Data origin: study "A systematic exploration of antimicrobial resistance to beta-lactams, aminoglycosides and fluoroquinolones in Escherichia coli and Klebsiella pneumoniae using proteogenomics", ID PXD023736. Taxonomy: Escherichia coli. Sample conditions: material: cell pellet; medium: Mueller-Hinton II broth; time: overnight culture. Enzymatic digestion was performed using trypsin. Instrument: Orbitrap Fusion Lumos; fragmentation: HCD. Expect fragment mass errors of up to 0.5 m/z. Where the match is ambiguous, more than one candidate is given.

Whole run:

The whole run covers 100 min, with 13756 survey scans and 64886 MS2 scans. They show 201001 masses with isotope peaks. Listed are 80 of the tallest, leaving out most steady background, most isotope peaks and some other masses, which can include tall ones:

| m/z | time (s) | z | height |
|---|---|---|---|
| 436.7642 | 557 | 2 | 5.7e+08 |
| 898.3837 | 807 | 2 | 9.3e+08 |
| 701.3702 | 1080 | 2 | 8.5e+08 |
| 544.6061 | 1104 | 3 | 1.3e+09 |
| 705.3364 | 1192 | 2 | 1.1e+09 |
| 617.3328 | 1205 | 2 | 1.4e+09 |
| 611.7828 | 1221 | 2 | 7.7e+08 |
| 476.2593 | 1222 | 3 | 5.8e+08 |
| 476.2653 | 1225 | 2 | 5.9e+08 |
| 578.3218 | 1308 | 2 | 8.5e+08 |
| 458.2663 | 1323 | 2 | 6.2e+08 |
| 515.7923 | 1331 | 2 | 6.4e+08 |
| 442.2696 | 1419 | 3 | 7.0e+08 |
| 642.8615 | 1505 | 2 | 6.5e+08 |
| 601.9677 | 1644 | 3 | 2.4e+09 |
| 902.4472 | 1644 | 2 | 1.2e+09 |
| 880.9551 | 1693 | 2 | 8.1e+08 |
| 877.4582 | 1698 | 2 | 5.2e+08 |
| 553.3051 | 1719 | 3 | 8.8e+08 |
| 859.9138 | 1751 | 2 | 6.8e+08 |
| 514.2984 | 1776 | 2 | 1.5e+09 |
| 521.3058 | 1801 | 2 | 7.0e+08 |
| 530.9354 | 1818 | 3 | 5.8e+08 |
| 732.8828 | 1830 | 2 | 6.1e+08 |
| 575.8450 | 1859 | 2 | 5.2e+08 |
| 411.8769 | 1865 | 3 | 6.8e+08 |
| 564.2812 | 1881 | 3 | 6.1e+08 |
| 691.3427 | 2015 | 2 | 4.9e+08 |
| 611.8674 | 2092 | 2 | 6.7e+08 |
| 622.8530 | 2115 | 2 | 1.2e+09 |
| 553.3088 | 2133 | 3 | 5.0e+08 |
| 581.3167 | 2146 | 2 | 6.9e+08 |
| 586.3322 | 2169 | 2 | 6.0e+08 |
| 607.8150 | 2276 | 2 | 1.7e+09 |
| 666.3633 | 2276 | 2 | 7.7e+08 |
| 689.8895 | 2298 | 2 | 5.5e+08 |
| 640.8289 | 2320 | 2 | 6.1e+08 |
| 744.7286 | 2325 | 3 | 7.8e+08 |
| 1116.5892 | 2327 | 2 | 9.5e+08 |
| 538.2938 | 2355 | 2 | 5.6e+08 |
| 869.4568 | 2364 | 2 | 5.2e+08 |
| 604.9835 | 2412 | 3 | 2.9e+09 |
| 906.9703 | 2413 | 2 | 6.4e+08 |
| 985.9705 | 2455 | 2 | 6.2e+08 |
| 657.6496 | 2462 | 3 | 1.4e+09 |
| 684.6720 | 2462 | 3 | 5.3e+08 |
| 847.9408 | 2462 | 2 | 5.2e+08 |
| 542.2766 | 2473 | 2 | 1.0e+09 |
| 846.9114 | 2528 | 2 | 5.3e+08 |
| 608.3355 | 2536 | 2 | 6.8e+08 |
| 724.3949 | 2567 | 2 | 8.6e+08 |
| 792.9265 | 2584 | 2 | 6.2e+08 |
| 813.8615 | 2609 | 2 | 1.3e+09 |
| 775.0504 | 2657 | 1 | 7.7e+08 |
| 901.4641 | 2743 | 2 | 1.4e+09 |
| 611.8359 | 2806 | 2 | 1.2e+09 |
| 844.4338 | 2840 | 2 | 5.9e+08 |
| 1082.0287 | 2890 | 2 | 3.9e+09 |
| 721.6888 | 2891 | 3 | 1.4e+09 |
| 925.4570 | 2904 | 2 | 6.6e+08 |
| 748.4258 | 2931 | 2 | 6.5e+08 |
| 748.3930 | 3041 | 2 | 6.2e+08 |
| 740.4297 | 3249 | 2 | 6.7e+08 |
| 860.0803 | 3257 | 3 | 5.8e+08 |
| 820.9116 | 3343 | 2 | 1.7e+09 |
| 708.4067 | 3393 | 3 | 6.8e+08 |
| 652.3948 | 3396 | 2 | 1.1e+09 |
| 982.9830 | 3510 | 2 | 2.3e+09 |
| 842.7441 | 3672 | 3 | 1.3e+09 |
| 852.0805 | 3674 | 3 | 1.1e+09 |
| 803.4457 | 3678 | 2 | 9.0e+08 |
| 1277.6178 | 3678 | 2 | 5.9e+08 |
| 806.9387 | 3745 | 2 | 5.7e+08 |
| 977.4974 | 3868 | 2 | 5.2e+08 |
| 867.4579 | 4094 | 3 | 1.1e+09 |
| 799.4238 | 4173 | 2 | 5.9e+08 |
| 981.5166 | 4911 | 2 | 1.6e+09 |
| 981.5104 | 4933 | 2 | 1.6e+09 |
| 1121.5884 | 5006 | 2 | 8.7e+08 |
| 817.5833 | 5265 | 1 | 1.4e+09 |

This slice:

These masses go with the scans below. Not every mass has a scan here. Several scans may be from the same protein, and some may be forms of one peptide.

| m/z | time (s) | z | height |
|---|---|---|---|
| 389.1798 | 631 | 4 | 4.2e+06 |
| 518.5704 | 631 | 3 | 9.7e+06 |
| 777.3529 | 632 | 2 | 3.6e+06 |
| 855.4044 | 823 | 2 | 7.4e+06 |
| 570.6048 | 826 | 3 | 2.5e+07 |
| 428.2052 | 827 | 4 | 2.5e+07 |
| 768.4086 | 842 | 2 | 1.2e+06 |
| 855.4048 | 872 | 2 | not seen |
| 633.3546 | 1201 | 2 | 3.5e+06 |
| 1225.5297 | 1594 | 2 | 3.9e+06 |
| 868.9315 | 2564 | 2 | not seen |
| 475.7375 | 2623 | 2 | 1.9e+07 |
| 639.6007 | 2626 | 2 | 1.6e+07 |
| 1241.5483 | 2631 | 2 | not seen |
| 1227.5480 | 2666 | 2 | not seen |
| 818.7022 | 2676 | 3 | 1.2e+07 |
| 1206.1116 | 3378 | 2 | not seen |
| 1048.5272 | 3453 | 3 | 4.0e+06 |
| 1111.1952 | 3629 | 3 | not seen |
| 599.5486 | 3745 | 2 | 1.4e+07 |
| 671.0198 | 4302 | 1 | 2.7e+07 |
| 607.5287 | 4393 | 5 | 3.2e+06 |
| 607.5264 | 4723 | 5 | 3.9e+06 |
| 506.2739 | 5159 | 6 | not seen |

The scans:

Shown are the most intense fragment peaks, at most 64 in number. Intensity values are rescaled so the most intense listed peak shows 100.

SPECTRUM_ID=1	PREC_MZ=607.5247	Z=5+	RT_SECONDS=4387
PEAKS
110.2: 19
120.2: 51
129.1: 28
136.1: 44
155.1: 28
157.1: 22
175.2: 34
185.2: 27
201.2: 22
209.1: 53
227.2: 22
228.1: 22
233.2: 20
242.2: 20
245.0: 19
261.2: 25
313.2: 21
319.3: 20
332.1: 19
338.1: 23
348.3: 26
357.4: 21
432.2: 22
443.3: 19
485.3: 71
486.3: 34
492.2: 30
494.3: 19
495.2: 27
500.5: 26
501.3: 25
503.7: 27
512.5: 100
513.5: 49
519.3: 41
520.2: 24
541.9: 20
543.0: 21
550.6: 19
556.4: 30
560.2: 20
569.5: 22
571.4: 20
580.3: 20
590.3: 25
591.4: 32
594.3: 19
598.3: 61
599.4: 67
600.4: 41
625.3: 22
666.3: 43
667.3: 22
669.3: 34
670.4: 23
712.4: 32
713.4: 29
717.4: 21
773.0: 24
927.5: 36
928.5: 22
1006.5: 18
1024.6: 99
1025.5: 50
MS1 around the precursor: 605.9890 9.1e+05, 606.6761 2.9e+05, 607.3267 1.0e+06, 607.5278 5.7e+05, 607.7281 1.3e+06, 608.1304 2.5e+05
Candidate sequences:
1. HAEFLAQDDGVIHLLHVLPGSASLSLHR at M+1, low
2. HAEFLAQ(+0.98)DDGVIHLLHVLPGSASLSLHR, very low
A deamidated peptide is hard to tell from a heavier isotope of the unmodified one.
Source protein: Universal stress protein G (uspG, Q8XBT3), if the peptide is right
What each peak is (first sequence): 512.5 [y(4)] | 1024.6 [y(10)] | 485.3 [b(4)] | 598.3 [b(5)] | 209.1 [b(2)] | 120.2 [imm F] | 1025.5 [y(10) M+1] | 927.5 [y(9)] | 175.2 [y(1)] | 669.3 [b(6)] | 712.4 [y(6)] | 338.1 [b(3)] | 569.5 [y(11)^2+] | 625.3 [y(5)] | 928.5 [y(9) M+1] | 313.2 [y(5)^2+] | 543.0 [b(10)^2+] | 717.4 [b(13)^2+] | 580.3 [b(5)-H2O] | 494.3 [y(4)-H2O]

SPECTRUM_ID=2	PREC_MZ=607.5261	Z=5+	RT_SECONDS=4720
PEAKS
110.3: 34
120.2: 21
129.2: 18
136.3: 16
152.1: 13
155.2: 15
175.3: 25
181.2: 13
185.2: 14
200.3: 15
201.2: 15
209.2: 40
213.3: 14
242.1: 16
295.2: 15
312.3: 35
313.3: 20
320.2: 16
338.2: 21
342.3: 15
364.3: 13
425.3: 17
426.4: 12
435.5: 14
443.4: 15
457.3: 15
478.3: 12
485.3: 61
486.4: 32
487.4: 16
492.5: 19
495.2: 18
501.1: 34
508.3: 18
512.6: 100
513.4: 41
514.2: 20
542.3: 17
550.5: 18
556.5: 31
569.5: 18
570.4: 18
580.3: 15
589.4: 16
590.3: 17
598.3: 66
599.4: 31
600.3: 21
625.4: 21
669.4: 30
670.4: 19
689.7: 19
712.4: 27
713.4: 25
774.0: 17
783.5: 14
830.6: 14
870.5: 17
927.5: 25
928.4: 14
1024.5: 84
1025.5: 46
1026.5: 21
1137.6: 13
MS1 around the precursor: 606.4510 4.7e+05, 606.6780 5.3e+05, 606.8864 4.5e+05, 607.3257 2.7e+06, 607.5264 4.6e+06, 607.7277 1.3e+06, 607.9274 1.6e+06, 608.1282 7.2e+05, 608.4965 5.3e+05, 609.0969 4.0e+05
Candidate sequences:
1. HAEFLAQDDGVIHLLHVLPGSASLSLHR at M+1, fairly high
Source protein: Universal stress protein G (uspG, Q8XBT3)
What each peak is: 1024.5 [y(10)] | 598.3 [b(5)] | 485.3 [b(4)] | 1025.5 [y(10) M+1] | 209.2 [b(2)] | 312.3 [y(2)] | 110.3 [imm H] | 599.4 [b(5) M+1] | 669.4 [b(6)] | 712.4 [y(6)] | 927.5 [y(9)] | 175.3 [y(1)] | 338.2 [b(3)] | 120.2 [imm F] | 625.4 [y(5)] | 569.5 [y(11)^2+] | 425.3 [y(3)] | 870.5 [y(8)] | 774.0 [b(14)^2+] | 320.2 [b(3)-H2O] | 295.2 [y(2)-NH3] | 580.3 [b(5)-H2O] | 830.6 [b(15)^2+] | 213.3 [y(3)^2+] | 928.4 [y(9) M+1] | 783.5 [y(7)] | 181.2 [a(2)] | 1137.6 [y(11)]

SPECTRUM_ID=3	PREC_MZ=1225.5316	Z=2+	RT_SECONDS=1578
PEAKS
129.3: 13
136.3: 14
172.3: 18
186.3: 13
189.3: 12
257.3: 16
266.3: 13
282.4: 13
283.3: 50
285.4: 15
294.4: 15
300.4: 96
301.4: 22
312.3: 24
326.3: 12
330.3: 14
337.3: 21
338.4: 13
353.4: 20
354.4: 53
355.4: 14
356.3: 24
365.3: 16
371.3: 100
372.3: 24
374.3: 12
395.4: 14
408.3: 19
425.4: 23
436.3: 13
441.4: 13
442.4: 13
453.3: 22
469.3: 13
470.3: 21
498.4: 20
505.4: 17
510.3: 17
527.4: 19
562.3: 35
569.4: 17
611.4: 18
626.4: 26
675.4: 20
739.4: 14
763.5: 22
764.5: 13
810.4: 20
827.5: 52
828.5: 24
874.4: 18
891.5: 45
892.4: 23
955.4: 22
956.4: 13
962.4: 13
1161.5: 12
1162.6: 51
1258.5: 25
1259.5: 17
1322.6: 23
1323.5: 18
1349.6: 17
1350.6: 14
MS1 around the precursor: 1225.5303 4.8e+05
Candidate sequences: no reliable match

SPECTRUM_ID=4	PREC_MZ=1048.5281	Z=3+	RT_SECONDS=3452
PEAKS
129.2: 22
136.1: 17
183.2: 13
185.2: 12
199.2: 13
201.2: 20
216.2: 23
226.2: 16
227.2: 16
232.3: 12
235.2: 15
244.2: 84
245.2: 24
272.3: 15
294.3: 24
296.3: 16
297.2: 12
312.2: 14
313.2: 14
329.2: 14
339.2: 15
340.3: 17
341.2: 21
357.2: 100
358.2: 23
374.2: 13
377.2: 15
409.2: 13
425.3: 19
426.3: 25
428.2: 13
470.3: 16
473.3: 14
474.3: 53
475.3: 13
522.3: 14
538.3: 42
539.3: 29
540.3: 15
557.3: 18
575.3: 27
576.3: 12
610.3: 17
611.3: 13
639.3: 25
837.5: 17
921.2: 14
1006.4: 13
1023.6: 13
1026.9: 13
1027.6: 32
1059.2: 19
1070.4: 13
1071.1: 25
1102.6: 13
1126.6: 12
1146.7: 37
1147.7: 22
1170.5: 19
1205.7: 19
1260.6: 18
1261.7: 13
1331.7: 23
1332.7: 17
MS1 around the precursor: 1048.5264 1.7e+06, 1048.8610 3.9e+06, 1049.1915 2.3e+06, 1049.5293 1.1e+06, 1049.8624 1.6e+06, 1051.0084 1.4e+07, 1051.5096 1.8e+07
Candidate sequences:
1. NELLSLAAQSPNQVTGVRPN(+0.98)GLEDTPM(+15.99)FK, medium
2. NELLSLAAQSPN(+0.98)QVTGVRPNGLEDTPM(+15.99)FK, very low
3. NELLSLAAQSPNQ(+0.98)VTGVRPNGLEDTPM(+15.99)FK, very low
These differ only in where the modification sits.
Source protein: Multidrug resistance protein MdtF (mdtF, Q8X3J5)
What each peak is (first sequence): 357.2 [b(3)] | 244.2 [b(2)] | 538.3 [y(4)] | 1027.6 [b(10)] | 639.3 [y(5)] | 294.3 [y(2)] | 358.2 [b(3) M+1] | 216.2 [a(2)] | 1059.2 [y(19)^2+] | 557.3 [b(5)] | 226.2 [b(2)-H2O] | 470.3 [b(4)] | 339.2 [b(3)-H2O] | 329.2 [a(3)] | 1102.6 [y(20)^2+]

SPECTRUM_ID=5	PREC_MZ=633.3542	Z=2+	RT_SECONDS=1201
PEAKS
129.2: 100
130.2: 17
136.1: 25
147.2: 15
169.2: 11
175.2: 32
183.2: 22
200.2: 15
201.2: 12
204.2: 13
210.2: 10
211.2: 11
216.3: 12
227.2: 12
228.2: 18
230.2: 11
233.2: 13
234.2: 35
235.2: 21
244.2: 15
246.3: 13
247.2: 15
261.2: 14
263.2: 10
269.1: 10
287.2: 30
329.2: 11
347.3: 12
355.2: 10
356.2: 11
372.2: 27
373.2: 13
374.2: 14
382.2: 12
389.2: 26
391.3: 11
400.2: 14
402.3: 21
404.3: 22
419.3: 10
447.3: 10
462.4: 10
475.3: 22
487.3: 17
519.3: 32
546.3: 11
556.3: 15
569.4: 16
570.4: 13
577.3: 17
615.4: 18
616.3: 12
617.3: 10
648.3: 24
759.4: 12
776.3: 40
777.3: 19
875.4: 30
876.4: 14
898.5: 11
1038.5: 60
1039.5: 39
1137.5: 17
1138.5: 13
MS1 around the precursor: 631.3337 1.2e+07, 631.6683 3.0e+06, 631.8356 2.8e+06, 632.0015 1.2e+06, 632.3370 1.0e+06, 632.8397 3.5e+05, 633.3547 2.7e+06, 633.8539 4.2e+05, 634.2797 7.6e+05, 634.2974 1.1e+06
Candidate sequences:
1. KVYVQAGTPFR, high
Source protein: Multidrug resistance protein MdtF (mdtF, Q8X3J5)
What each peak is: 1038.5 [y(9)] | 776.3 [y(7)] | 1039.5 [y(9) M+1] | 175.2 [y(1)] | 875.4 [y(8)] | 136.1 [imm Y] | 648.3 [y(6)] | 402.3 [y(3)-NH3] | 777.3 [y(7) M+1] | 228.2 [b(2)] | 1137.5 [y(10)] | 577.3 [y(5)] | 569.4 [y(10)^2+] | 200.2 [a(2)] | 876.4 [y(8) M+1] | 374.2 [b(3)-NH3] | 1138.5 [y(10) M+1] | 759.4 [y(7)-NH3] | 391.3 [b(3)] | 211.2 [b(2)-NH3] | 462.4 [a(4)] | 419.3 [y(3)] | 210.2 [b(2)-H2O]

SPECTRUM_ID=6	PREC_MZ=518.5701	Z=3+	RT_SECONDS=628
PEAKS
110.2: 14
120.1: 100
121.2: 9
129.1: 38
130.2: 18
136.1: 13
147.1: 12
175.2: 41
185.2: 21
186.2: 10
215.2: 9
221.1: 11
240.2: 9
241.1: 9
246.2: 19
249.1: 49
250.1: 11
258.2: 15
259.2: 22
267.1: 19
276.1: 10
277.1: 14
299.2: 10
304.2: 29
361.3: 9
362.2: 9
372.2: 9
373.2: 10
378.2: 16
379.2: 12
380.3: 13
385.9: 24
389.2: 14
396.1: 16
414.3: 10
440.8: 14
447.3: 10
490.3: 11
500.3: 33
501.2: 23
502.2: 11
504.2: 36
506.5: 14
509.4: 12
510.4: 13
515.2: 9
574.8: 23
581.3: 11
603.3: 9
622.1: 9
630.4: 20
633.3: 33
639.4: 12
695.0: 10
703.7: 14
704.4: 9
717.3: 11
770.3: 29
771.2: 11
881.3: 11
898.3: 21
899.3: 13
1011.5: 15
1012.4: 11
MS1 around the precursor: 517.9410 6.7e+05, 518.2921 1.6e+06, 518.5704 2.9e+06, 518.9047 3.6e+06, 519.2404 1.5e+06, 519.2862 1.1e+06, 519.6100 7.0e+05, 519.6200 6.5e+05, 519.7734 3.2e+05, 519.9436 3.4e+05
Candidate sequences:
1. FEEHLQHEAEER, high
Source protein: Universal stress protein G (uspG, Q8XBT3)
What each peak is: 120.1 [imm F] | 249.1 [a(2)] | 175.2 [y(1)] | 504.2 [y(4)] | 633.3 [y(5)] | 304.2 [y(2)] | 770.3 [y(6)] | 385.9 [y(6)^2+] | 574.8 [y(9)^2+] | 898.3 [y(7)] | 1011.5 [y(8)] | 506.5 [y(8)^2+] | 277.1 [b(2)] | 110.2 [imm H] | 899.3 [y(7) M+1] | 639.4 [y(10)^2+] | 771.2 [y(6) M+1] | 1012.4 [y(8) M+1] | 881.3 [y(7)-NH3] | 515.2 [a(4)]

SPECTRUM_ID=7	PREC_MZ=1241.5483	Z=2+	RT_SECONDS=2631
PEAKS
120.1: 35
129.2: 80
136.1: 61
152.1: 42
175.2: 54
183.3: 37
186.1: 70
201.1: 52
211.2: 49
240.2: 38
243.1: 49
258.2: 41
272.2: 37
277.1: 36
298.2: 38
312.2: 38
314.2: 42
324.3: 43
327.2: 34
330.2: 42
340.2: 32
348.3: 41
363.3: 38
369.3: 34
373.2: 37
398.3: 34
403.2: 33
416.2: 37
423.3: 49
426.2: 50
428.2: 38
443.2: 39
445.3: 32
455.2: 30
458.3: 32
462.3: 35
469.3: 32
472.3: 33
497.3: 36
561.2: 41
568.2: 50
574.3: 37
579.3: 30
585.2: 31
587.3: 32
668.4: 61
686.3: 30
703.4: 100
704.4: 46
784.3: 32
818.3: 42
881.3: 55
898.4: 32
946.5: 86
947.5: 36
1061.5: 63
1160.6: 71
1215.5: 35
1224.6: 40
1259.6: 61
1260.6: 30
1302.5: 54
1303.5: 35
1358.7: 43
Candidate sequences:
1. NASGTM(+15.99)APLSAYSSTEW(+31.99)TYGSPR, low
Source protein: Multidrug resistance protein MdtF (mdtF, Q8X3J5), if the peptide is right
What each peak is: 946.5 [b(10)] | 186.1 [b(2)] | 136.1 [imm Y] | 175.2 [y(1)] | 1302.5 [y(11)] | 330.2 [b(4)] | 561.2 [b(6)-NH3] | 312.2 [b(4)-H2O] | 272.2 [y(2)] | 416.2 [y(4)] | 947.5 [b(10) M+1] | 1215.5 [y(10)] | 1303.5 [y(11) M+1] | 898.4 [y(7)] | 579.3 [y(5)]

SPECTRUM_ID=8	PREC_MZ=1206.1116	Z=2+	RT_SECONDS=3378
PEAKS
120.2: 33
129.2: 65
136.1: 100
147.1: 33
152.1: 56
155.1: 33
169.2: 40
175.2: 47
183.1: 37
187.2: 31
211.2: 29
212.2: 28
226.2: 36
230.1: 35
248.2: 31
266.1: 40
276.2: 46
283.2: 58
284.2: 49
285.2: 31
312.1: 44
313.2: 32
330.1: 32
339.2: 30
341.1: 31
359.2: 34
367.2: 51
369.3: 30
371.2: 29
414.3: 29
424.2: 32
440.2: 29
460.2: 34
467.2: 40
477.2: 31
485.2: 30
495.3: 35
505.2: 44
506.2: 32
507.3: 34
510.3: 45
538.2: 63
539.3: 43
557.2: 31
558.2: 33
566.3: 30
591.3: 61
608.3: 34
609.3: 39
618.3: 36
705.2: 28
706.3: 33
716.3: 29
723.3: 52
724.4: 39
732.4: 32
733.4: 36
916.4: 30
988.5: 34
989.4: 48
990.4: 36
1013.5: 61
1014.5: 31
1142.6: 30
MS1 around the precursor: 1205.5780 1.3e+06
Candidate sequences:
1. AGHTGALDPLATGM(+15.99)LPIC(+57.02)LGEATK at M+1, high
Source protein: tRNA pseudouridine synthase B (truB, P60342)
What each peak is: 723.3 [b(8)] | 367.2 [b(4)] | 505.2 [y(5)] | 266.1 [b(3)] | 618.3 [y(6)] | 495.3 [b(6)] | 608.3 [b(7)] | 988.5 [y(9)] | 147.1 [y(1)] | 424.2 [b(5)] | 477.2 [b(6)-H2O] | 248.2 [y(2)] | 339.2 [a(4)] | 916.4 [b(10)-NH3] | 705.2 [b(8)-H2O]

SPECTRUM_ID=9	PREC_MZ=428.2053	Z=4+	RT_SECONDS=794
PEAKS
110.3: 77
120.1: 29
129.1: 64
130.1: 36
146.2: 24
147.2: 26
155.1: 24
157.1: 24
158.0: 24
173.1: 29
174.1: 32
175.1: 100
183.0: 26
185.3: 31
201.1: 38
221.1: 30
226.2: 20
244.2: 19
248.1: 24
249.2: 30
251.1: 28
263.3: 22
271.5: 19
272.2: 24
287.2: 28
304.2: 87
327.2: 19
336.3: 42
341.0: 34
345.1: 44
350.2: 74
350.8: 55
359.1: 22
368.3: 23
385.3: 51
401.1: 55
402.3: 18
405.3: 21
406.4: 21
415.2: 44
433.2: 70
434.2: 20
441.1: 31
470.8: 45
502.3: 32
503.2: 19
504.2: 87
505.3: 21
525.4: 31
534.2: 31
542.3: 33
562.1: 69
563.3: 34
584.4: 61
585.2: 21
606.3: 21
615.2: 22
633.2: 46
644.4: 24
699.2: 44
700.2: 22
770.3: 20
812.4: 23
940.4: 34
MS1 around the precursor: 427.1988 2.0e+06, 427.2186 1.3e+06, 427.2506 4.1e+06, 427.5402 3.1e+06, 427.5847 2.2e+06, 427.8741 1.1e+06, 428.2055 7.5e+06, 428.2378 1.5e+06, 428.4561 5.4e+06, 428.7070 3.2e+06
Against scan 6, the neutral mass is about 156.10 Da heavier. Recurring here: scan 6's y(1), y(4), y(5) and y(6).
Candidate sequences:
1. RFEEHLQHEAEER, high
Source protein: Universal stress protein G (uspG, Q8XBT3)
What each peak is: 175.1 [y(1)] | 504.2 [y(4)] | 304.2 [y(2) or b(2)] | 350.2 [b(5)^2+] | 433.2 [y(3) or b(3)] | 562.1 [b(4)] | 129.1 [a(1)] | 633.2 [y(5)] | 470.8 [b(7)^2+] | 699.2 [b(5)] | 563.3 [b(4) M+1] | 940.4 [b(7)] | 120.1 [imm F] | 157.1 [y(1)-H2O] | 812.4 [b(6)] | 700.2 [b(5) M+1] | 615.2 [y(5)-H2O] | 505.3 [y(4) M+1] | 770.3 [y(6)]

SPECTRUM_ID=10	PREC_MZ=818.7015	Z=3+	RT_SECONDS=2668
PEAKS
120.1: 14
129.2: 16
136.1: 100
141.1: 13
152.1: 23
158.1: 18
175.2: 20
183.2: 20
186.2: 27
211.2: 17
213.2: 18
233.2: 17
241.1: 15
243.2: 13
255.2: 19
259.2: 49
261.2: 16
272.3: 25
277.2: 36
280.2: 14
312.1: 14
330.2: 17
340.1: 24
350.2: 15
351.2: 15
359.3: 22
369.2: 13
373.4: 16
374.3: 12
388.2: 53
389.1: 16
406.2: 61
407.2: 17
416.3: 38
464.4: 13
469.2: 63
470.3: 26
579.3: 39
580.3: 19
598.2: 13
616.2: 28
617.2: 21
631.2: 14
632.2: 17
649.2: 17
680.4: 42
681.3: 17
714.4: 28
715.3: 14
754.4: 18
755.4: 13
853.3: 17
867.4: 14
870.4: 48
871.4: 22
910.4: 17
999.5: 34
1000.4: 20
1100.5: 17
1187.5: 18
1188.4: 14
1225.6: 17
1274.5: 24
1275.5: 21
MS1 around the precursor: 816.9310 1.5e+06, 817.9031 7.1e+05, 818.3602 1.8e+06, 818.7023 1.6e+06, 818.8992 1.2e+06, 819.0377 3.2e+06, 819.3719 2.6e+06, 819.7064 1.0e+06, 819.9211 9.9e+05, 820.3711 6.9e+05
Candidate sequences:
1. NASGTM(+15.99)APLSAYSSTEW(+3.99)TYGSPR, fairly high
Source protein: Multidrug resistance protein MdtF (mdtF, Q8X3J5)
What each peak is: 136.1 [imm Y] | 870.4 [y(7)] | 680.4 [y(6)] | 579.3 [y(5)] | 416.3 [y(4)] | 999.5 [y(8)] | 186.2 [b(2)] | 272.3 [y(2)] | 1274.5 [y(11)] | 359.3 [y(3)] | 871.4 [y(7) M+1] | 1275.5 [y(11) M+1] | 175.2 [y(1)] | 1000.4 [y(8) M+1] | 580.3 [y(5) M+1] | 255.2 [b(3)-H2O or y(2)-NH3] | 158.1 [a(2) or y(1)-NH3] | 1187.5 [y(10)] | 1100.5 [y(9)] | 681.3 [y(6) M+1] | 330.2 [b(4)] | 632.2 [b(7)-NH3] | 649.2 [b(7)] | 312.1 [b(4)-H2O] | 631.2 [b(7)-H2O] | 1188.4 [y(10) M+1]

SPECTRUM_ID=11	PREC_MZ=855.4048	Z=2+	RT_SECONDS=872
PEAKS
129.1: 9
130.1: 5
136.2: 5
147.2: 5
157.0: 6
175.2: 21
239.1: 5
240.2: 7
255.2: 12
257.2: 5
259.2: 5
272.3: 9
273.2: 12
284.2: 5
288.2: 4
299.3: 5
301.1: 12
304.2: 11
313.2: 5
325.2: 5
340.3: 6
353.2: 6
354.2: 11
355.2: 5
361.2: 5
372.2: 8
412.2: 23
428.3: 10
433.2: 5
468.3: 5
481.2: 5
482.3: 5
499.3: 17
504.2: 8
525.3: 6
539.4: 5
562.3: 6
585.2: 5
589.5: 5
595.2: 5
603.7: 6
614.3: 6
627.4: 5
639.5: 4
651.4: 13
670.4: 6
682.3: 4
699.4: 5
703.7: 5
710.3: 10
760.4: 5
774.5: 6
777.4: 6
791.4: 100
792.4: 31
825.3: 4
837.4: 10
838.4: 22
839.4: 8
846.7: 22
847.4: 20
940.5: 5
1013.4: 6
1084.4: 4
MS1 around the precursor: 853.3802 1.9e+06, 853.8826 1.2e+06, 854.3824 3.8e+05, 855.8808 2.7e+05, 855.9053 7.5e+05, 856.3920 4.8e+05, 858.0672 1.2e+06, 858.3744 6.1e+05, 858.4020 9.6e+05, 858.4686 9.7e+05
The same neutral mass as scan 9, at another charge. Recurring here: that scan's b(4), b(5), b(7), y(1) and y(4).
Candidate sequences:
1. RFEEHLQHEAEER, high
Source protein: Universal stress protein G (uspG, Q8XBT3)
What each peak is: 846.7 [prec-H2O^2+] | 175.2 [y(1)] | 304.2 [y(2) or b(2)] | 129.1 [a(1)] | 504.2 [y(4)] | 777.4 [y(12)^2+] | 562.3 [b(4)] | 940.5 [b(7)] | 699.4 [b(5)] | 682.3 [b(5)-NH3]

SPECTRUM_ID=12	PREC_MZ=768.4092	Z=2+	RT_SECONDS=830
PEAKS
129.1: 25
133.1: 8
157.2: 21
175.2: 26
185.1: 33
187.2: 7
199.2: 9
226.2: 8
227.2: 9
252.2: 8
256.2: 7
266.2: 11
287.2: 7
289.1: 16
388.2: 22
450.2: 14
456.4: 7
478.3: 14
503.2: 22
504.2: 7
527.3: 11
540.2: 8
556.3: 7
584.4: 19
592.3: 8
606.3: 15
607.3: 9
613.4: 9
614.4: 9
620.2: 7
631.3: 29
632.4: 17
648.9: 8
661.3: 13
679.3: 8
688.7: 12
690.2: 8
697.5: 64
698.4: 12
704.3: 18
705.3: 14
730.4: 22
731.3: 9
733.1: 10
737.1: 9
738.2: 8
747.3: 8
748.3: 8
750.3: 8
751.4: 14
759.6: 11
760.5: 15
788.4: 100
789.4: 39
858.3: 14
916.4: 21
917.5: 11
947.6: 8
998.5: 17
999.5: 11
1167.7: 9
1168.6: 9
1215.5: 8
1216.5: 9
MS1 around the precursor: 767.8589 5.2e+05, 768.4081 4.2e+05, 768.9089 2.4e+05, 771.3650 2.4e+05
Candidate sequences:
1. AAPEGGHKPNALFAR, high
Source protein: Multidrug resistance protein MdtF (mdtF, Q8X3J5)
What each peak is: 788.4 [y(7)] | 697.5 [y(13)^2+] | 789.4 [y(7) M+1] | 175.2 [y(1)] | 730.4 [b(8)-H2O] | 916.4 [y(8)] | 157.2 [y(1)-H2O] | 584.4 [y(11)^2+] | 917.5 [y(8) M+1] | 759.6 [prec-H2O^2+] | 527.3 [y(9)^2+] | 733.1 [y(14)^2+] | 1167.7 [y(11)] | 648.9 [y(12)^2+] | 620.2 [b(7)]

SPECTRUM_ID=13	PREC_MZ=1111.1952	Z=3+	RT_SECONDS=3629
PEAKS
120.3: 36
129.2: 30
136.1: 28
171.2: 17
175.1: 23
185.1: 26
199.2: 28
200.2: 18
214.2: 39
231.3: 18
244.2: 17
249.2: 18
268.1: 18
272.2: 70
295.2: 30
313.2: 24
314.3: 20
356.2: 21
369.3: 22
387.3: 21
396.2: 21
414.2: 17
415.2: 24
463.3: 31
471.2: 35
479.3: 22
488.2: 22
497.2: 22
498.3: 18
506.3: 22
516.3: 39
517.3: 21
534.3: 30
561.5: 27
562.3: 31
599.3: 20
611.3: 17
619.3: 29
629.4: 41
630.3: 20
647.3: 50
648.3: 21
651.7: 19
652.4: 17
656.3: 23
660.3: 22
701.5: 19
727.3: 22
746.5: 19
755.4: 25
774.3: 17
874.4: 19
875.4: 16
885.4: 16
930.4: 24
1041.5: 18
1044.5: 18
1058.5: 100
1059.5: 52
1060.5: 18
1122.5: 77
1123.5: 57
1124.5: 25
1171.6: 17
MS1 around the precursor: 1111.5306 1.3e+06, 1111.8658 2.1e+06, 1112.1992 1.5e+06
Candidate sequences:
1. TPTSFLPEEDQGVFM(+15.99)TTAQLPSGATM(+15.99)VNTTK, fairly high
Source protein: Multidrug resistance protein MdtF (mdtF, Q8X3J5)
What each peak is: 1122.5 [y(11)] | 272.2 [a(3)] | 1123.5 [y(11) M+1] | 647.3 [b(6)] | 629.4 [b(6)-H2O] | 516.3 [b(5)-H2O] | 120.3 [imm F] | 463.3 [y(4)] | 562.3 [y(5)] | 129.2 [y(1)-H2O] | 534.3 [b(5)] | 619.3 [a(6)] | 199.2 [b(2)] | 175.1 [y(3)^2+] | 506.3 [a(5)] | 648.3 [b(6) M+1] | 387.3 [b(4)] | 630.3 [b(6)-H2O M+1] | 171.2 [a(2)]

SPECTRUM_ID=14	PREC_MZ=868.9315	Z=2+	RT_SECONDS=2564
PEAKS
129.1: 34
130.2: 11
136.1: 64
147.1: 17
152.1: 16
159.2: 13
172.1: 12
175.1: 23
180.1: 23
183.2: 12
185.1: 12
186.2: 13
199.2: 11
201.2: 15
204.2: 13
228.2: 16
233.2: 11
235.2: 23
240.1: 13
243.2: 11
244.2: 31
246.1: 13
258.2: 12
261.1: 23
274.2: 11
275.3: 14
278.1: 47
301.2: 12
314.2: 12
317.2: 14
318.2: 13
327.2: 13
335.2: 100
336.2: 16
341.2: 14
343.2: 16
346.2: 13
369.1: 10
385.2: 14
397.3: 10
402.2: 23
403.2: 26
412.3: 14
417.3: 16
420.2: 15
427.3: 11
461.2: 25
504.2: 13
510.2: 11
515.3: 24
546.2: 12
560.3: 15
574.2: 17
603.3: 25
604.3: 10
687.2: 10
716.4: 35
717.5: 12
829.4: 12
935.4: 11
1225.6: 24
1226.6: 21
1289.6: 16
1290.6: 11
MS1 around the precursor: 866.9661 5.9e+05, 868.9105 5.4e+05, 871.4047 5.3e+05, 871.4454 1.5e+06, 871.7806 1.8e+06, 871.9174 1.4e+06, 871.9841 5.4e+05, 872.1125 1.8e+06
Candidate sequences:
1. YNGIPSM(+15.99)EILGEAAAGK, high
Source protein: Multidrug resistance protein MdtF (mdtF, Q8X3J5)
What each peak is: 335.2 [b(3)] | 278.1 [b(2)] | 716.4 [y(8)] | 129.1 [y(1)-H2O] | 603.3 [y(7)] | 261.1 [b(2)-NH3] | 147.1 [y(1)] | 417.3 [y(5)] | 1289.6 [y(13)] | 420.2 [a(4)] | 275.3 [y(3)] | 317.2 [b(3)-H2O] | 204.2 [y(2)] | 346.2 [y(4)] | 186.2 [y(2)-H2O] | 546.2 [y(6)] | 829.4 [y(9)] | 717.5 [y(8) M+1] | 258.2 [y(3)-NH3] | 1290.6 [y(13) M+1]

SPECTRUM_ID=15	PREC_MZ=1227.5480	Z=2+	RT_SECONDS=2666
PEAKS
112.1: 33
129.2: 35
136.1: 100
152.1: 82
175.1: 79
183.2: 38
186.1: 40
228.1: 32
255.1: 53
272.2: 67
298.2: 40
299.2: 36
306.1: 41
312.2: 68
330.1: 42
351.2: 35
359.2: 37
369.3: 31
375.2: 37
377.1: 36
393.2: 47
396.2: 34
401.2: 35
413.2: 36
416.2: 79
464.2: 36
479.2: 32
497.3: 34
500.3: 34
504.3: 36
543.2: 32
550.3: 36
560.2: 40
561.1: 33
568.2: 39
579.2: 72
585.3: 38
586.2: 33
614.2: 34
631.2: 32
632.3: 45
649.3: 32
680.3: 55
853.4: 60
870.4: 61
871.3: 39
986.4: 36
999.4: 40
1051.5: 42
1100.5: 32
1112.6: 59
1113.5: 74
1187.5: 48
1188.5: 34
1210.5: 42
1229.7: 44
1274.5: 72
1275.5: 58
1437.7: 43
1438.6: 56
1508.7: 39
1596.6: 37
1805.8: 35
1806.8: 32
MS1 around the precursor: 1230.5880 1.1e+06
Same neutral mass as scan 10, in a different charge state and at about the same time. Recurring here: that scan's y(4), y(5), y(6), y(7), y(8), y(9), y(10) and y(11).
Candidate sequences:
1. NASGTM(+15.99)APLSAYSSTEW(+3.99)TYGSPR, fairly high
Source protein: Multidrug resistance protein MdtF (mdtF, Q8X3J5)
What each peak is: 136.1 [imm Y] | 416.2 [y(4)] | 175.1 [y(1)] | 579.2 [y(5)] | 1274.5 [y(11)] | 312.2 [b(4)-H2O] | 272.2 [y(2)] | 870.4 [y(7)] | 1275.5 [y(11) M+1] | 680.3 [y(6)] | 255.1 [b(3)-H2O] | 1187.5 [y(10)] | 632.3 [b(7)-NH3] | 1437.7 [y(12)] | 330.1 [b(4)] | 560.2 [b(6)-H2O] | 186.1 [b(2)] | 999.4 [y(8)] | 871.3 [y(7) M+1] | 1508.7 [y(13)] | 359.2 [y(3)] | 413.2 [b(5)-H2O] | 1805.8 [y(16)] | 1188.5 [y(10) M+1] | 1806.8 [y(16) M+1] | 649.3 [b(7)] | 631.2 [b(7)-H2O] | 1100.5 [y(9)]

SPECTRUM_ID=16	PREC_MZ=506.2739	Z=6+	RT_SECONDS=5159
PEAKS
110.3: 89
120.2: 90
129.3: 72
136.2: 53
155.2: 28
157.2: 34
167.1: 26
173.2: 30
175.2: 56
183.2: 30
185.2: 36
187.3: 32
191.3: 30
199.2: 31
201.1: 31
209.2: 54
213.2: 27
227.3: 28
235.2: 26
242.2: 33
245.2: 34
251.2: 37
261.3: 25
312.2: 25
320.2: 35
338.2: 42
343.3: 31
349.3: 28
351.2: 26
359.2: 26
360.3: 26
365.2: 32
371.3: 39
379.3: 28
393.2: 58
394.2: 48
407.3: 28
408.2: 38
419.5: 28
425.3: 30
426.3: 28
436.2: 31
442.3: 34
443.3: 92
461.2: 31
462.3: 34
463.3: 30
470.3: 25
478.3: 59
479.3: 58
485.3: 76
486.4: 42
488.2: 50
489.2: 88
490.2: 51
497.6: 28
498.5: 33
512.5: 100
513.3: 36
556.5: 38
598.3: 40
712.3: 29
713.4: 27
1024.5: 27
Candidate sequences:
1. HAEFLAQDDGVIHLLHVLPGSASLSLHR, fairly high
Source protein: Universal stress protein G (uspG, Q8XBT3)
What each peak is: 512.5 [y(4)] | 120.2 [imm F] | 110.3 [imm H] | 485.3 [b(4)] | 175.2 [y(1)] | 209.2 [b(2)] | 338.2 [b(3)] | 598.3 [b(5)] | 513.3 [y(4) M+1] | 320.2 [b(3)-H2O] | 157.2 [y(1)-H2O] | 425.3 [y(3)] | 191.3 [b(2)-H2O] | 712.3 [y(6)] | 407.3 [y(3)-H2O] | 1024.5 [y(10)] | 213.2 [y(3)^2+] | 312.2 [y(2)]

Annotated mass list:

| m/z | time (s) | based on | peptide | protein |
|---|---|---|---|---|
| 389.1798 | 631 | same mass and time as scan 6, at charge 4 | FEEHLQHEAEER | uspG |
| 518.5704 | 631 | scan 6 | FEEHLQHEAEER | uspG |
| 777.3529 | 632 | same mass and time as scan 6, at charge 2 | FEEHLQHEAEER | uspG |
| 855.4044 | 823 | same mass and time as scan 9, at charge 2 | RFEEHLQHEAEER | uspG |
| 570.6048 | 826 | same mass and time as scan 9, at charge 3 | RFEEHLQHEAEER | uspG |
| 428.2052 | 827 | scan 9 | RFEEHLQHEAEER | uspG |
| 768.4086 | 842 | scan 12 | AAPEGGHKPNALFAR | mdtF |
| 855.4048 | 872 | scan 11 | RFEEHLQHEAEER | uspG |
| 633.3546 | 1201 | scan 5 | KVYVQAGTPFR | mdtF |
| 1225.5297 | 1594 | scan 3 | unknown | - |
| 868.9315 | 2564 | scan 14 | YNGIPSM(+15.99)EILGEAAAGK | mdtF |
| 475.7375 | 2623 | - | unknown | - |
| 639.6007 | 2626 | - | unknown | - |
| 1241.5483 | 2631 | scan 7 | NASGTM(+15.99)APLSAYSSTEW(+31.99)TYGSPR (only a guess) | mdtF, if the peptide is right |
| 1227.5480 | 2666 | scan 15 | NASGTM(+15.99)APLSAYSSTEW(+3.99)TYGSPR | mdtF |
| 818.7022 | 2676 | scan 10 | NASGTM(+15.99)APLSAYSSTEW(+3.99)TYGSPR | mdtF |
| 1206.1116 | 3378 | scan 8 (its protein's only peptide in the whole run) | AGHTGALDPLATGM(+15.99)LPIC(+57.02)LGEATK at M+1 | truB (rests on one peptide) |
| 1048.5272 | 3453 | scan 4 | NELLSLAAQSPNQVTGVRPN(+0.98)GLEDTPM(+15.99)FK (site uncertain) | mdtF |
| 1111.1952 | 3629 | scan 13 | TPTSFLPEEDQGVFM(+15.99)TTAQLPSGATM(+15.99)VNTTK | mdtF |
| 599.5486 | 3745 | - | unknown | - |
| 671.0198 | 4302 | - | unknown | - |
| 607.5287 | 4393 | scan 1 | HAEFLAQDDGVIHLLHVLPGSASLSLHR at M+1 (uncertain) | uspG, if the peptide is right |
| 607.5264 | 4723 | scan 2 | HAEFLAQDDGVIHLLHVLPGSASLSLHR at M+1 | uspG |
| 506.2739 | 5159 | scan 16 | HAEFLAQDDGVIHLLHVLPGSASLSLHR | uspG |

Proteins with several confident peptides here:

- Scans 2, 6, 9, 11 and 16: 3 peptides of Universal stress protein G (uspG, Q8XBT3). These scans cover residues 23-50 and 57-69 of its 142 residues. Scan 1 may belong here too.
- Scans 4, 5, 10, 12, 13, 14 and 15: 6 peptides of Multidrug resistance protein MdtF (mdtF, Q8X3J5). These scans cover residues 499-513, 557-587, 698-726, 768-778, 791-813 and 817-833 of its 1037 residues. Scan 7 may belong here too.